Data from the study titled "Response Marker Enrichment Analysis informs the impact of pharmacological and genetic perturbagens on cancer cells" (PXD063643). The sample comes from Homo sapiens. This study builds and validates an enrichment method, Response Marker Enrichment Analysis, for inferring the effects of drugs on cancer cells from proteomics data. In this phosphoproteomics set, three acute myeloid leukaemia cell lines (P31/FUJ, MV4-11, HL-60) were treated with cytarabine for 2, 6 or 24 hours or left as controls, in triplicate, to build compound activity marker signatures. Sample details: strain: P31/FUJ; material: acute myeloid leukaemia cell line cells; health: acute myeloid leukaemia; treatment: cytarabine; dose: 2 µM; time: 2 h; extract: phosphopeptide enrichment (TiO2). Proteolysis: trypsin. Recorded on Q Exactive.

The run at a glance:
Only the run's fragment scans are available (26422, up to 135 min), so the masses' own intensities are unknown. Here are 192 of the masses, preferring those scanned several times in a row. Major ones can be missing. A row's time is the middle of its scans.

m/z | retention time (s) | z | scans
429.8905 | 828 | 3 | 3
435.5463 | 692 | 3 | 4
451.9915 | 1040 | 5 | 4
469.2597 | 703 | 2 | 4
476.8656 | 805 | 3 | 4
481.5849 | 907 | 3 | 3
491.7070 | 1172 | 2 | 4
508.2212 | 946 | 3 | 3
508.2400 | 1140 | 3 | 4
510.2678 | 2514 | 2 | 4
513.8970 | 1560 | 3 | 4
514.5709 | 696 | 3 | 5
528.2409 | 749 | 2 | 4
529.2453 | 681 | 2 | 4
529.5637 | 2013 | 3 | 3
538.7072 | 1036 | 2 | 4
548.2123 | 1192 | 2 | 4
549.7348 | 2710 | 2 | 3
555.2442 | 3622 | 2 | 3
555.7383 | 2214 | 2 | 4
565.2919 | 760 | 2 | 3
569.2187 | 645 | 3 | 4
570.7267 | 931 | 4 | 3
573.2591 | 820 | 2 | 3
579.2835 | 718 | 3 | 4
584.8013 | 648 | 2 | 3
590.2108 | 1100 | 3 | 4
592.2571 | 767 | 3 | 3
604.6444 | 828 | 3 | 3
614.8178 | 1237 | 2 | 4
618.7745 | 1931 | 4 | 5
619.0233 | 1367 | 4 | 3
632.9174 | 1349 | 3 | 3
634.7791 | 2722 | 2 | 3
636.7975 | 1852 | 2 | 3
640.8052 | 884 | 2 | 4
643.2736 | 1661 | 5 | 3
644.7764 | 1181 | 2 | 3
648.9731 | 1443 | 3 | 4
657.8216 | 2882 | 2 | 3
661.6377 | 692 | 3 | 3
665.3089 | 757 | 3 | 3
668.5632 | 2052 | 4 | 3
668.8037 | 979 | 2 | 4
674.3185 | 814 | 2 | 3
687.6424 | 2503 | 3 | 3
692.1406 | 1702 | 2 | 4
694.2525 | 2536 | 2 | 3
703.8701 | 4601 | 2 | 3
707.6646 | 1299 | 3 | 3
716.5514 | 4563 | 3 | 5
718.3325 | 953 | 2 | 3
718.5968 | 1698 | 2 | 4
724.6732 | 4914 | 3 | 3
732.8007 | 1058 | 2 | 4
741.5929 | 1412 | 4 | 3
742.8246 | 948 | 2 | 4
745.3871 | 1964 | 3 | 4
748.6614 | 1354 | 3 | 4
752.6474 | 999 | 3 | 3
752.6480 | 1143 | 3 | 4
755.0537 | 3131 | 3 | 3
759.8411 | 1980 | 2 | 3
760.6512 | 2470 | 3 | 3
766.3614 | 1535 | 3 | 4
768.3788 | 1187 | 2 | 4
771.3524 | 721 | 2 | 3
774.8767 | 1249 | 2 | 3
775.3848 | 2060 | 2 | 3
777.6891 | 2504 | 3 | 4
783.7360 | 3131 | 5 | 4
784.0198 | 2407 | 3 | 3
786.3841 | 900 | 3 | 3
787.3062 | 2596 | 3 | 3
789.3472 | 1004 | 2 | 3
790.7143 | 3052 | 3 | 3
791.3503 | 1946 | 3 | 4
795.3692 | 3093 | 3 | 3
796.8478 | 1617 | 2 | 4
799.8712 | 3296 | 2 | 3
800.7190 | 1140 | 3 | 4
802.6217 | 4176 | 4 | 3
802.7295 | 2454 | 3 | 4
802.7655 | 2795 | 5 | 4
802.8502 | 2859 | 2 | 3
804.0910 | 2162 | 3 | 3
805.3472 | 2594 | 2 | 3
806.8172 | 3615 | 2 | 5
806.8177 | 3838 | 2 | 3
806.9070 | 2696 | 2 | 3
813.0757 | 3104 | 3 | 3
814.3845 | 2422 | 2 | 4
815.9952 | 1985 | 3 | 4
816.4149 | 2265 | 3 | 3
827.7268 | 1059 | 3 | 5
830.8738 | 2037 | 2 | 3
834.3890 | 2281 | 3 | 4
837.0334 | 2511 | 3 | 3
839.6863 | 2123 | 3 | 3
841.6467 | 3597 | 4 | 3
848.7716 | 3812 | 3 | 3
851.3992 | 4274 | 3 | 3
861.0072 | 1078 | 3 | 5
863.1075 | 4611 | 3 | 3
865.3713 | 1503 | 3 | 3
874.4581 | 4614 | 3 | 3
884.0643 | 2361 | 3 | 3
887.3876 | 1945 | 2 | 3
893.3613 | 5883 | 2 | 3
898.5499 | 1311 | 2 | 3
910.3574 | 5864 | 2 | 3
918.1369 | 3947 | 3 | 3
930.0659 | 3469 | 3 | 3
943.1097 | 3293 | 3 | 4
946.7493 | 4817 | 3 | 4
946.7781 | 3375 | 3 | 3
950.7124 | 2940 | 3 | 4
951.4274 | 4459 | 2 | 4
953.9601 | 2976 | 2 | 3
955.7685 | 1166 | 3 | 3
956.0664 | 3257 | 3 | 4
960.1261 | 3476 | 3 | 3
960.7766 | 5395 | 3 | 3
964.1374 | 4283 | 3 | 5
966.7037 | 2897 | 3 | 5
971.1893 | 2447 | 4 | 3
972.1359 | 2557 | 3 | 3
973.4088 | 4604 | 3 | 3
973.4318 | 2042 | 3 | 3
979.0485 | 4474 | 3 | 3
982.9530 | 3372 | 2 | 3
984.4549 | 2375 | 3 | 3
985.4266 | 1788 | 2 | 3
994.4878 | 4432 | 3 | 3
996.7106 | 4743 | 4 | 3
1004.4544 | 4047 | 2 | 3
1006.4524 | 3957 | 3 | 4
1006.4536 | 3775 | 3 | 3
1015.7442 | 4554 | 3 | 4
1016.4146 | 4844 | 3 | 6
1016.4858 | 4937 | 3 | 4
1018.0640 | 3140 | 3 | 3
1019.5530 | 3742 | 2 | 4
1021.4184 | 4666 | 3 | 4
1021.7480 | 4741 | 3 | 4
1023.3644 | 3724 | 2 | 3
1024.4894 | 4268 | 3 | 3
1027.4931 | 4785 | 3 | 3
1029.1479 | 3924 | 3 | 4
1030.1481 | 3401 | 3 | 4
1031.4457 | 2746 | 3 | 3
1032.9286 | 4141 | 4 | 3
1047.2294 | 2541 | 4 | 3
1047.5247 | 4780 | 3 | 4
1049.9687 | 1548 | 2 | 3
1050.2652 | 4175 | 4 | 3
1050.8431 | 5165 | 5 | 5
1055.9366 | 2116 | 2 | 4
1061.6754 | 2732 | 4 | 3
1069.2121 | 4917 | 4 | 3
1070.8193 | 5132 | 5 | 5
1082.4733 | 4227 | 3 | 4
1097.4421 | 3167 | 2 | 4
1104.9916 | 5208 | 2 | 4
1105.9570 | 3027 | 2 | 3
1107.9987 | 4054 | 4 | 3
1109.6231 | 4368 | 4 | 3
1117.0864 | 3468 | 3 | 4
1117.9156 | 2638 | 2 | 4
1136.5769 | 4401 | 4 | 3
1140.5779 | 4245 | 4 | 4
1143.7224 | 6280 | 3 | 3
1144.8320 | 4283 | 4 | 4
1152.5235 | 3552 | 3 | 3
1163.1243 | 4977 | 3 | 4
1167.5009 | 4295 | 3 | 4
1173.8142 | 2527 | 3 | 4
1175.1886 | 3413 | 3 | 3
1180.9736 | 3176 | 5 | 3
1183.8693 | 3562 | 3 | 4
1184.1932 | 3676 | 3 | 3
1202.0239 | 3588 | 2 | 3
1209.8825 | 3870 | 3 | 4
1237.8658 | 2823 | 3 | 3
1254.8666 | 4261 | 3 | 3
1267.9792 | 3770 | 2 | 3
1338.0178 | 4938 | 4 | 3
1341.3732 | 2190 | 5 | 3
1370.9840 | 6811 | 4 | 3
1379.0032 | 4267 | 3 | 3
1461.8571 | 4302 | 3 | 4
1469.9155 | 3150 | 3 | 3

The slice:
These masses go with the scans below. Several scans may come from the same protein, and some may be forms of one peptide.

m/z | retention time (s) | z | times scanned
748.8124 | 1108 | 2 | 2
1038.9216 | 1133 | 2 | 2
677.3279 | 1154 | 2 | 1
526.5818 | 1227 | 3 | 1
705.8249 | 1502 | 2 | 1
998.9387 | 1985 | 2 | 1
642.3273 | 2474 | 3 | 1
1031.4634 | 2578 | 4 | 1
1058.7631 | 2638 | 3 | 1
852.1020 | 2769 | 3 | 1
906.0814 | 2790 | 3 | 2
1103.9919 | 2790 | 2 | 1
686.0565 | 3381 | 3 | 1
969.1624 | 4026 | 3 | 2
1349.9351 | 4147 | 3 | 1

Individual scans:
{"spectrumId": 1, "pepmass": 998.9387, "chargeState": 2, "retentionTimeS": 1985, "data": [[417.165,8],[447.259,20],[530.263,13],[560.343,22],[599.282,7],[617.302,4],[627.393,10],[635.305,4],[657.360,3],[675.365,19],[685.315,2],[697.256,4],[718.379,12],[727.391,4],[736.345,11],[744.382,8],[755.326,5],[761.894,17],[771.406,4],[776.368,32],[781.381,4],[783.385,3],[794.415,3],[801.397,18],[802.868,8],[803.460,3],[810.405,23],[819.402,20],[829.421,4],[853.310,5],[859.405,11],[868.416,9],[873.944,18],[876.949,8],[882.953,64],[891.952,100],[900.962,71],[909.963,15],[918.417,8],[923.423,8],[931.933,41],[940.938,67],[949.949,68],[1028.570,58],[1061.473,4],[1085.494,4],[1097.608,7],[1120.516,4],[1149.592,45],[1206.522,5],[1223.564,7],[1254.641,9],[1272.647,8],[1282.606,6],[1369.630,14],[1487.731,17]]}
Explained peaks: y(4) 447.259 | y(5) 560.343 | y(6) 675.365 | y(7) 803.460 | y(9) 1028.570 | y(11) 1282.606 | y(12) 1369.630 | y(12)^2+ 685.315 | y(6)-H2O 657.360 | y(10)-H3PO4 1097.608 | y(14)-H3PO4^2+ 776.368 | y(16)-H3PO4^2+ 868.416 | b(5)-H3PO4 530.263 | b(6)-H3PO4 617.302 | b(6)-H2O 697.256 | precursor-H3PO4^2+ 949.949
Leading candidate: YPSS[Phospho]ISSS[Phospho]PQKDLTQAK
Confidence in the match: 0.80
Runners-up: YPS[Phospho]SISSS[Phospho]PQKDLTQAK, 0.15
Source protein: Ubiquitin-associated protein 2-like (UBAP2L, Q14157)

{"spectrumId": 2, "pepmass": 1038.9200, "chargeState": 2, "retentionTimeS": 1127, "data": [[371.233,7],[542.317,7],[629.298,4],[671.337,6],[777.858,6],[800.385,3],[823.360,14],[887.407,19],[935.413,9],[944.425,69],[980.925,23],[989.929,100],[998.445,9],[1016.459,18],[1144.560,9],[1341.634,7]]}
Explained peaks: y(3) 371.233 | y(6) 671.337 | y(7) 800.385 | y(8) 887.407 | y(9) 1016.459 | y(10) 1144.560 | y(9)-H2O 998.445 | y(12)-H3PO4 1341.634 | y(15)-H3PO4^2+ 823.360 | precursor-H3PO4^2+ 989.929
Leading candidate: GFEGSC[Carbamidomethyl]S[Phospho]QKESEEGNPVR
Confidence in the match: 0.60
Runners-up: GFEGS[Phospho]C[Carbamidomethyl]SQKESEEGNPVR, 0.30
Source protein: 17S U2 SnRNP complex component HTATSF1 (HTATSF1, O43719)

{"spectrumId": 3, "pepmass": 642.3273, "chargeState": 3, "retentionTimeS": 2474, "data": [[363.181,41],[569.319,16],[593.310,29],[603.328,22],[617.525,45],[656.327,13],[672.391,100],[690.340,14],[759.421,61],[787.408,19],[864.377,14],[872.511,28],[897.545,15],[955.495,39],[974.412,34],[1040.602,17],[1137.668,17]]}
Explained peaks: y(3) 363.181 | y(6) 672.391 | y(7) 759.421 | y(8) 872.511 | y(10) 1040.602 | y(11) 1137.668 | y(11)^2+ 569.319 | b(6)-H3PO4 690.340 | b(7)-H3PO4 787.408 | b(9)-H3PO4 955.495
Leading candidate: VETKYS[Phospho]PPAISPLVSEK
Confidence in the match: 0.80
Runners-up: VET[Phospho]KYSPPAISPLVSEK, 0.10
Source protein: Ubiquitin carboxyl-terminal hydrolase 10 (USP10, Q14694)

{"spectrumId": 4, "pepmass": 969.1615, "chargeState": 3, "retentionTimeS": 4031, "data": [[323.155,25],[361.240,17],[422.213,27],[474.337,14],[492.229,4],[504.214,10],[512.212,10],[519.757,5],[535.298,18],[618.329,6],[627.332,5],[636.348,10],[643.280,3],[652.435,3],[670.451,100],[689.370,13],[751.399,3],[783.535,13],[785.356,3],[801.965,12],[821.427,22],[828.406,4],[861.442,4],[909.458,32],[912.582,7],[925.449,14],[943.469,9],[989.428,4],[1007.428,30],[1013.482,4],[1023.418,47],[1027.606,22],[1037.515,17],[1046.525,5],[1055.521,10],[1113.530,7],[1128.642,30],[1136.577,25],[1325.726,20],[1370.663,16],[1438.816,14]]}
Explained peaks: y(3) 361.240 | y(4) 474.337 | y(6) 670.451 | y(7) 783.535 | y(8) 912.582 | y(9) 1027.606 | y(10) 1128.642 | b(4) 422.213 | b(5) 535.298 | b(6) 636.348 | b(8) 821.427 | b(10) 1055.521 | y(6)-H2O 652.435 | y(12)-H3PO4 1325.726 | y(13)-H3PO4 1438.816 | b(6)-H2O 618.329 | b(7)-H2O 689.370 | b(10)-H2O 1037.515 | b(10)-NH3^2+ 519.757 | b(11)-H2O 1136.577
Leading candidate: NHAVLTANFSVTNLS[Phospho]QTDEIPVLTLK
Confidence in the match: 0.85
Runners-up: NHAVLTANFSVT[Phospho]NLSQTDEIPVLTLK, 0.05
Source protein: Nibrin (NBN, O60934)

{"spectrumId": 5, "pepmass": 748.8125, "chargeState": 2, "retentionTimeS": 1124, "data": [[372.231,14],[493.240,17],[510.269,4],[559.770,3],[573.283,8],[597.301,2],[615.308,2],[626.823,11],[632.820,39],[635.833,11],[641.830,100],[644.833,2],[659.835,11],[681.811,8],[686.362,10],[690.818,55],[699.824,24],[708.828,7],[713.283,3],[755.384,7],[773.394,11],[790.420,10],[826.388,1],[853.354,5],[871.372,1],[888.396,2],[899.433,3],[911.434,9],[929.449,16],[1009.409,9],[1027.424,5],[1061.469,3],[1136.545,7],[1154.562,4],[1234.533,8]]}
Explained peaks: y(3) 372.231 | y(6) 713.283 | b(7) 871.372 | y(6)-H3PO4 615.308 | b(5)-H3PO4 573.283 | b(6)-H3PO4 686.362 | b(7)-H3PO4 773.394 | b(7)-H2O 853.354 | b(9)-H3PO4 1027.424 | precursor-H3PO4^2+ 699.824
Leading candidate: RYPSS[Phospho]ISSS[Phospho]PQK
Confidence in the match: 0.45
Runners-up: RYPS[Phospho]SISSS[Phospho]PQK, 0.30; RYPSS[Phospho]ISS[Phospho]SPQK, 0.05
Source protein: Ubiquitin-associated protein 2-like (UBAP2L, Q14157)

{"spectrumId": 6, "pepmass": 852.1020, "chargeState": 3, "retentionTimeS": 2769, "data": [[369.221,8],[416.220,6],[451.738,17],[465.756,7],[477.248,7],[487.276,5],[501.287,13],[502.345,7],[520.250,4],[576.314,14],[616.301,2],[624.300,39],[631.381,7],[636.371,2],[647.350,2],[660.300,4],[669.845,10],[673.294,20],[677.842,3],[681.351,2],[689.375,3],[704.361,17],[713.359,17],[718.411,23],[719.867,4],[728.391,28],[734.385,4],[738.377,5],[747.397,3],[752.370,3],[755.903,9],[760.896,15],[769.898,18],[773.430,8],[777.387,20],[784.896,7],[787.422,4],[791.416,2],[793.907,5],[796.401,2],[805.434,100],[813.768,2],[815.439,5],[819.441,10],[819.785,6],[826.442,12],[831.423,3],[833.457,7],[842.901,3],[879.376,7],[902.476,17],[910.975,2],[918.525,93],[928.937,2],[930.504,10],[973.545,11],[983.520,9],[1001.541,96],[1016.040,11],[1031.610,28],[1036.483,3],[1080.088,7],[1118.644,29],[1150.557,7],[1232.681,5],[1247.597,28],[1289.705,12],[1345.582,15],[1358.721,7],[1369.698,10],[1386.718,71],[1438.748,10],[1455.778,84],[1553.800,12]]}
Explained peaks: y(5) 631.381 | y(6) 718.411 | y(7) 805.434 | y(8) 918.525 | y(9) 1031.610 | y(10) 1118.644 | y(11) 1232.681 | y(12) 1289.705 | y(14)^2+ 777.387 | b(6) 636.371 | b(7) 773.430 | b(8) 902.476 | b(8)^2+ 451.738 | b(9) 1001.541 | y(7)-H2O 787.422 | y(13)-H3PO4 1358.721 | y(14)-H3PO4 1455.778 | y(14)-H3PO4^2+ 728.391 | y(17)-H3PO4^2+ 910.975 | y(19)-H3PO4^2+ 1016.040 | y(20)-H3PO4^2+ 1080.088 | b(9)-H2O 983.520 | b(11)-H2O 1247.597 | b(11)-H2O^2+ 624.300 | b(13)-H3PO4^2+ 669.845 | b(14)-H3PO4^2+ 713.359 | b(15)-H3PO4^2+ 769.898 | b(16)-H3PO4^2+ 826.442 | a(9) 973.545 | precursor-H3PO4^3+ 819.441 | int PLHE 477.248 | int PLHEV 576.314
Leading candidate: APEKPLHEVPS[Phospho]GNSLLSSETILR
Confidence in the match: 0.99
Source protein: SH3 domain-containing kinase-binding protein 1 (SH3KBP1, Q96B97)

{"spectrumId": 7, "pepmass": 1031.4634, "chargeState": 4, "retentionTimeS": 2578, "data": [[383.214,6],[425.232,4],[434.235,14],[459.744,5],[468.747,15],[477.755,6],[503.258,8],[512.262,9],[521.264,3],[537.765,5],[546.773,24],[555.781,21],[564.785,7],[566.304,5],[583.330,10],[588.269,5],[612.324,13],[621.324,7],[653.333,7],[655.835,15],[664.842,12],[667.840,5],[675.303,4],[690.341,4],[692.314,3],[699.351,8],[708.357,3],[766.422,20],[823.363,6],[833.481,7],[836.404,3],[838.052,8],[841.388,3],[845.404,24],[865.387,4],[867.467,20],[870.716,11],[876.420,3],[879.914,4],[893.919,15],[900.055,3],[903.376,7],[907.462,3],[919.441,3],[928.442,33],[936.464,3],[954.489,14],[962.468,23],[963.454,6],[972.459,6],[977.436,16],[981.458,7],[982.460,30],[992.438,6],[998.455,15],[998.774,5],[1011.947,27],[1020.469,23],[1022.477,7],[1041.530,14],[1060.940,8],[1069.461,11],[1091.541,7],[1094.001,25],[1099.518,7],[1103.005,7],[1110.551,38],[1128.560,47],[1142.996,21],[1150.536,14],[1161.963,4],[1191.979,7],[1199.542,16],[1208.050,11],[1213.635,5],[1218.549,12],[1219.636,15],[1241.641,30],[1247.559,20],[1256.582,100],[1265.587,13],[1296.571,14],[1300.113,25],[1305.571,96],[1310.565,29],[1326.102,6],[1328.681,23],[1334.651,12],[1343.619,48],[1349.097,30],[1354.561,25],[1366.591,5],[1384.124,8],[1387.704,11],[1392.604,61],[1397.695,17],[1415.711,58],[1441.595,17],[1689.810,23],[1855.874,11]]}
Explained peaks: y(3) 383.214 | y(5) 583.330 | y(7) 833.481 | y(9) 1091.541 | y(10) 1219.636 | y(11)^2+ 667.840 | y(14) 1689.810 | y(14)^2+ 845.404 | y(16)^2+ 977.436 | y(17)^2+ 1060.940 | y(19)^2+ 1191.979 | y(22)^2+ 1354.561 | y(22)^3+ 903.376 | y(24)^2+ 1441.595 | y(35)^4+ 992.438 | b(5) 566.304 | b(6) 653.333 | b(7) 766.422 | b(8) 867.467 | b(8)^2+ 434.235 | b(9) 954.489 | b(9)^2+ 477.755 | b(10) 1041.530 | b(10)^2+ 521.264 | b(11) 1128.560 | b(11)^2+ 564.785 | b(12) 1241.641 | b(12)^2+ 621.324 | b(13) 1328.681 | b(13)^2+ 664.842 | b(14) 1415.711 | b(14)^2+ 708.357 | b(33)^3+ 1247.559 | y(9)-NH3^2+ 537.765 | y(14)-H2O^2+ 836.404 | y(15)-H3PO4^2+ 879.914 | y(16)-H3PO4 1855.874 | y(16)-H3PO4^2+ 928.442 | y(17)-H3PO4^2+ 1011.947 | y(18)-H3PO4^2+ 1069.461 | y(19)-H3PO4^2+ 1142.996 | y(20)-H3PO4^2+ 1199.542 | y(22)-H3PO4^2+ 1305.571 | y(23)-H3PO4^2+ 1349.097 | y(24)-H3PO4^2+ 1392.604 | b(8)-H2O^2+ 425.232 | b(9)-H2O^2+ 468.747 | b(10)-H2O^2+ 512.262 | b(11)-H2O 1110.551 | b(11)-H2O^2+ 555.781 | b(12)-H2O^2+ 612.324 | b(13)-H2O^2+ 655.835 | b(14)-H2O 1397.695 | b(14)-H2O^2+ 699.351 | a(14) 1387.704 | int PDIFD 588.269
Leading candidate: RPPSQSLTSSSLSSPDIFDS[Phospho]PS[Phospho]PEEDKEEHISLAHR
Confidence in the match: 0.99
Source protein: SH3 domain-containing kinase-binding protein 1 (SH3KBP1, Q96B97)

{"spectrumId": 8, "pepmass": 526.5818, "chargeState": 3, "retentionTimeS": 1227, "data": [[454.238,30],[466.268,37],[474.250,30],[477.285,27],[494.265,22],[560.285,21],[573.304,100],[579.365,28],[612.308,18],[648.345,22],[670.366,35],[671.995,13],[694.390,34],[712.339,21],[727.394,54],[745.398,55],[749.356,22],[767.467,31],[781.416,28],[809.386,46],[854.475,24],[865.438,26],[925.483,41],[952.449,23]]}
Explained peaks: y(3) 466.268 | y(4) 579.365 | y(5) 694.390 | y(6) 781.416 | y(8) 925.483 | b(4)-H3PO4 454.238 | b(6)-H3PO4 612.308
Leading candidate: RDS[Phospho]LTGSSDLYKR
Confidence in the match: 0.55
Runners-up: RDSLTGS[Phospho]SDLYKR, 0.25; RDSLT[Phospho]GSSDLYKR, 0.10; RDSLTGSS[Phospho]DLYKR, 0.05
Source protein: Pumilio homolog 1 (PUM1, Q14671)

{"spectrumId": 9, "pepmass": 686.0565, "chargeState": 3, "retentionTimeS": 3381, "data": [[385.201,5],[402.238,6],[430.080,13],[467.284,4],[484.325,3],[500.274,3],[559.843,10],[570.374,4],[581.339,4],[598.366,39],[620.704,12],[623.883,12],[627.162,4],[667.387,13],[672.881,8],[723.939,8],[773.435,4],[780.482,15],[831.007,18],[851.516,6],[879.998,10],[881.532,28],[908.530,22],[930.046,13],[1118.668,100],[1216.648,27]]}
Explained peaks: y(3) 402.238 | y(5) 598.366 | y(11) 1216.648 | y(12)^2+ 672.881 | y(16)^2+ 879.998 | y(6)-H3PO4 667.387 | y(7)-H3PO4 780.482 | y(8)-H3PO4 851.516 | y(9)-H3PO4 908.530 | y(11)-H3PO4 1118.668 | y(11)-H3PO4^2+ 559.843 | y(12)-H3PO4^2+ 623.883 | y(14)-H3PO4^2+ 723.939 | y(16)-H3PO4^2+ 831.007 | y(17)-H3PO4^2+ 881.532 | y(18)-H3PO4^2+ 930.046 | b(6)-H2O 581.339 | int PTTLS 500.274
Leading candidate: VPTTLSIKPLGAIS[Phospho]PVLNR
Confidence in the match: 0.99
Source protein: PDZ domain-containing protein 8 (PDZD8, Q8NEN9)

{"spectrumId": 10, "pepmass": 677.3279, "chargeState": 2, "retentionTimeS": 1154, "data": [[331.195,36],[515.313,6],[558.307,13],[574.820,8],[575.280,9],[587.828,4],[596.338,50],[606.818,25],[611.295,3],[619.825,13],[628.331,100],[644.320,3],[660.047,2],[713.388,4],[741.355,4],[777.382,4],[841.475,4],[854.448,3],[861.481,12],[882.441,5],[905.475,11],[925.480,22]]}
Explained peaks: y(3) 331.195 | y(5) 515.313 | y(7) 777.382 | y(8) 905.475 | y(10)^2+ 558.307 | y(8)-CH4SO 841.475 | b(7)-H3PO4 741.355 | b(8)-H3PO4 854.448 | b(9)-H3PO4 925.480 | precursor-H3PO4^2+ 628.331
Leading candidate: AS[Phospho]PIKM[Oxidation]DLAPSK
Confidence in the match: 0.99
Source protein: Microtubule-associated protein 4 (MAP4, P27816)

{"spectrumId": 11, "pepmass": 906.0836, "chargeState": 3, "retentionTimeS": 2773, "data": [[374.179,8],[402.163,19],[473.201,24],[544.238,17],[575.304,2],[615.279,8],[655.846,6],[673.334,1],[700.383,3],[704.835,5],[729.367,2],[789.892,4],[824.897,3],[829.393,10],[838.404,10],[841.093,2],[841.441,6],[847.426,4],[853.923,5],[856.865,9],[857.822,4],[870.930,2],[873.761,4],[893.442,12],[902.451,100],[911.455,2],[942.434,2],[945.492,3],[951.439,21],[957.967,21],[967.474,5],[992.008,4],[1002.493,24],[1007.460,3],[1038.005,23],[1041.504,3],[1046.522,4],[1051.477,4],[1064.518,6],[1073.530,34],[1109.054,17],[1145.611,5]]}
Explained peaks: y(5) 575.304 | y(8) 945.492 | y(17)^2+ 951.439 | y(19)^2+ 1051.477 | b(3) 402.163 | b(4) 473.201 | b(5) 544.238 | b(6) 615.279 | y(7)-NH3 829.393 | y(14)-H3PO4^2+ 789.892 | y(16)-H3PO4^2+ 853.923 | y(17)-H3PO4^2+ 902.451 | y(17)-H2O^2+ 942.434 | y(18)-NH3^2+ 1007.460 | y(19)-H3PO4^2+ 1002.493 | y(20)-H3PO4^2+ 1038.005 | y(21)-H3PO4^2+ 1073.530 | y(22)-H3PO4^2+ 1109.054 | a(3) 374.179
Leading candidate: [Acetyl]-MDLAAAAEPGAGS[Phospho]QHLEVRDEVAEK
Confidence in the match: 0.90
Source protein: DNA replication licensing factor MCM6 (MCM6, Q14566)

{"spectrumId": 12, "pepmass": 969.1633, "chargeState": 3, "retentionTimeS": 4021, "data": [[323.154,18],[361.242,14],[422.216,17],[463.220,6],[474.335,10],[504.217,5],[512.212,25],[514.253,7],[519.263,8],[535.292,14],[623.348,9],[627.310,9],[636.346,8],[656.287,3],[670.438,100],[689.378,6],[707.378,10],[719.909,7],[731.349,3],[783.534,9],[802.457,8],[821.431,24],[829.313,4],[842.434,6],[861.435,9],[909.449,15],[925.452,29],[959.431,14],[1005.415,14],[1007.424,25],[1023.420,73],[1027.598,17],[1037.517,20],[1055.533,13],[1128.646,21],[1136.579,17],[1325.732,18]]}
Same precursor as scan 4 and at about the same time. Shared peaks include scan 4's b(8), b(10), y(3), y(4), y(6), y(7), y(9) and y(10).
Explained peaks: y(3) 361.242 | y(4) 474.335 | y(6) 670.438 | y(7) 783.534 | y(9) 1027.598 | y(10) 1128.646 | b(4) 422.216 | b(5) 535.292 | b(6) 636.346 | b(7) 707.378 | b(8) 821.431 | b(10) 1055.533 | y(12)-H3PO4 1325.732 | y(13)-H3PO4^2+ 719.909 | b(7)-H2O 689.378 | b(10)-H2O 1037.517 | b(10)-H2O^2+ 519.263 | b(11)-H2O 1136.579
Leading candidate: NHAVLTANFSVTNLS[Phospho]QTDEIPVLTLK
Confidence in the match: 0.85
Runners-up: NHAVLTANFS[Phospho]VTNLSQTDEIPVLTLK, 0.10
Source protein: Nibrin (NBN, O60934)

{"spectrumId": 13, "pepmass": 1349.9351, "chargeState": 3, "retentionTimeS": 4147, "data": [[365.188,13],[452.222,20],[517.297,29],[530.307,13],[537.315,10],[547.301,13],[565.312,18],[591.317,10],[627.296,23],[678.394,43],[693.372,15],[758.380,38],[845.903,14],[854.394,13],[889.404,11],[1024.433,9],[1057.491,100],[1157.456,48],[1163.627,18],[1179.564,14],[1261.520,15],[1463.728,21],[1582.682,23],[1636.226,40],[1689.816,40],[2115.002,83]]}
Explained peaks: y(4) 530.307 | y(5) 693.372 | y(9) 1163.627 | y(12) 1463.728 | y(14) 1689.816 | b(3) 365.188 | b(4) 452.222 | b(5) 565.312 | b(6) 678.394 | y(18)-H3PO4^2+ 1057.491 | b(5)-H2O 547.301 | a(5) 537.315
Leading candidate: LHNSIIPDVLEEDEDDPES[Phospho]EPEGQDIDELYHFVK selected as M+2
Confidence in the match: 0.90
Source protein: E3 ubiquitin-protein ligase SHPRH (SHPRH, Q149N8)

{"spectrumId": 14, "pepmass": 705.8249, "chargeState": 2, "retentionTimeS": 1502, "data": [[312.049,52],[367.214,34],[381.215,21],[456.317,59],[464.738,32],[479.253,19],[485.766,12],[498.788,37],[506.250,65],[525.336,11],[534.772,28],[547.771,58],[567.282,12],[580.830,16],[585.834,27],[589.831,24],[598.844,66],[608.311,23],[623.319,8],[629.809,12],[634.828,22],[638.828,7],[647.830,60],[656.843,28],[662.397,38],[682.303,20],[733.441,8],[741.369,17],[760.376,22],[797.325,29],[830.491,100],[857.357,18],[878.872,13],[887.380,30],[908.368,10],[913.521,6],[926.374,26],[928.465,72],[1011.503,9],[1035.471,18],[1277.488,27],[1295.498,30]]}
Explained peaks: y(4) 456.317 | y(5) 623.319 | y(6) 760.376 | y(8) 928.465 | y(8)^2+ 464.738 | y(5)-H3PO4 525.336 | y(6)-H3PO4 662.397 | y(7)-H3PO4 733.441 | y(8)-H3PO4 830.491 | y(9)-H3PO4 1011.503 | y(9)-H3PO4^2+ 506.250 | b(8)-H3PO4 857.357 | precursor-H3PO4^2+ 656.843
Leading candidate: LSTT[Phospho]PAHS[Phospho]PVLK
Confidence in the match: 0.90
Runners-up: LS[Phospho]TTPAHS[Phospho]PVLK, 0.10
Source protein: Angiomotin-like protein 1 (AMOTL1, Q8IY63)

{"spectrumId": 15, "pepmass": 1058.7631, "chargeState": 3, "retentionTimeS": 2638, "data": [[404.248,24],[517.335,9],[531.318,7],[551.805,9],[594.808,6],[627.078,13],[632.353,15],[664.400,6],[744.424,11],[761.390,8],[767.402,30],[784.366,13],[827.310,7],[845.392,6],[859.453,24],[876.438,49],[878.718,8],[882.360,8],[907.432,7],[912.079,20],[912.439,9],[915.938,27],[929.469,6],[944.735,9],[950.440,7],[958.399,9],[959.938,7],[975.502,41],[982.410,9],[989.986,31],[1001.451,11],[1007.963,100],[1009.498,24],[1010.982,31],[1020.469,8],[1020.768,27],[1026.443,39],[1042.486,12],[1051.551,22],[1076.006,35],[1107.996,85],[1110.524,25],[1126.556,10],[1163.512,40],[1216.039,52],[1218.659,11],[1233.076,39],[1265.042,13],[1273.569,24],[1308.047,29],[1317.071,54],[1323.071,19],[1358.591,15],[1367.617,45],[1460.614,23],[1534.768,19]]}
Explained peaks: y(4) 404.248 | y(5) 517.335 | y(6) 664.400 | y(9) 1051.551 | y(10)^2+ 594.808 | y(18)^2+ 1007.963 | y(17)-H2O^2+ 950.440 | y(20)-H3PO4^2+ 1107.996
Leading candidate: ADEESDSQMS[Phospho]PSHSSTDDHSNWFIIGSK
Confidence in the match: 0.80
Source protein: Transcription factor SPT20 homolog (SUPT20H, Q8NEM7), if the peptide is right

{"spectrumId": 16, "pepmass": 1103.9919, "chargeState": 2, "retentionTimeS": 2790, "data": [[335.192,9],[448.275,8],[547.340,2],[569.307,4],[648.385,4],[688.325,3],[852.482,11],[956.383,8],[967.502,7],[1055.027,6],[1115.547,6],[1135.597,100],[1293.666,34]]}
Explained peaks: y(3) 335.192 | y(4) 448.275 | y(5) 547.340 | y(6) 648.385 | y(8) 852.482 | y(9) 967.502 | y(11) 1135.597 | y(13) 1293.666
Leading candidate: AASADS[Phospho]TTEGTPADGFTVLSTK
Confidence in the match: 0.30
Runners-up: AAS[Phospho]ADSTTEGTPADGFTVLSTK, 0.25; AASADST[Phospho]TEGTPADGFTVLSTK, 0.20; AASADSTT[Phospho]EGTPADGFTVLSTK, 0.15
Source protein: Core histone macro-H2A.1 (MACROH2A1, O75367)

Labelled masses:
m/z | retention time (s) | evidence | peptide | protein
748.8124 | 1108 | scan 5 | RYPSS[Phospho]ISSS[Phospho]PQK (site uncertain) | UBAP2L
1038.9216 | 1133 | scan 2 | GFEGSC[Carbamidomethyl]S[Phospho]QKESEEGNPVR (site uncertain) | HTATSF1
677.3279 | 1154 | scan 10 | AS[Phospho]PIKM[Oxidation]DLAPSK | MAP4
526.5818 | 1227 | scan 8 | RDS[Phospho]LTGSSDLYKR (site uncertain) | PUM1
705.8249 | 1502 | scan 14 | LSTT[Phospho]PAHS[Phospho]PVLK (site uncertain) | AMOTL1
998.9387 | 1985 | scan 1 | YPSS[Phospho]ISSS[Phospho]PQKDLTQAK (site uncertain) | UBAP2L
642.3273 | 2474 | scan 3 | VETKYS[Phospho]PPAISPLVSEK (site uncertain) | USP10
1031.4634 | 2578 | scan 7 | RPPSQSLTSSSLSSPDIFDS[Phospho]PS[Phospho]PEEDKEEHISLAHR | SH3KBP1
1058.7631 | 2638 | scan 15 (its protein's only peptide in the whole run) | ADEESDSQMS[Phospho]PSHSSTDDHSNWFIIGSK (uncertain) | SUPT20H, if the peptide is right (rests on one peptide)
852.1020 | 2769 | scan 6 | APEKPLHEVPS[Phospho]GNSLLSSETILR | SH3KBP1
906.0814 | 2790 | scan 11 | [Acetyl]-MDLAAAAEPGAGS[Phospho]QHLEVRDEVAEK | MCM6
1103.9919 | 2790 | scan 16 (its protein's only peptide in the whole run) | AASADS[Phospho]TTEGTPADGFTVLSTK (site uncertain) | MACROH2A1 (rests on one peptide)
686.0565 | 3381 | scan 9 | VPTTLSIKPLGAIS[Phospho]PVLNR | PDZD8
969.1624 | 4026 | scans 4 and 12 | NHAVLTANFSVTNLS[Phospho]QTDEIPVLTLK (site uncertain) | NBN
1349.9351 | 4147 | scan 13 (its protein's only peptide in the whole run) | LHNSIIPDVLEEDEDDPES[Phospho]EPEGQDIDELYHFVK selected as M+2 | SHPRH (rests on one peptide)

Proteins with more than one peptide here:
- Scans 1 and 5: 2 peptides of Ubiquitin-associated protein 2-like (UBAP2L, Q14157). These scans cover residues 601-618 of its 1087 residues.
- Scans 6 and 7: 2 peptides of SH3 domain-containing kinase-binding protein 1 (SH3KBP1, Q96B97). These scans cover residues 69-91 and 490-525 of its 665 residues.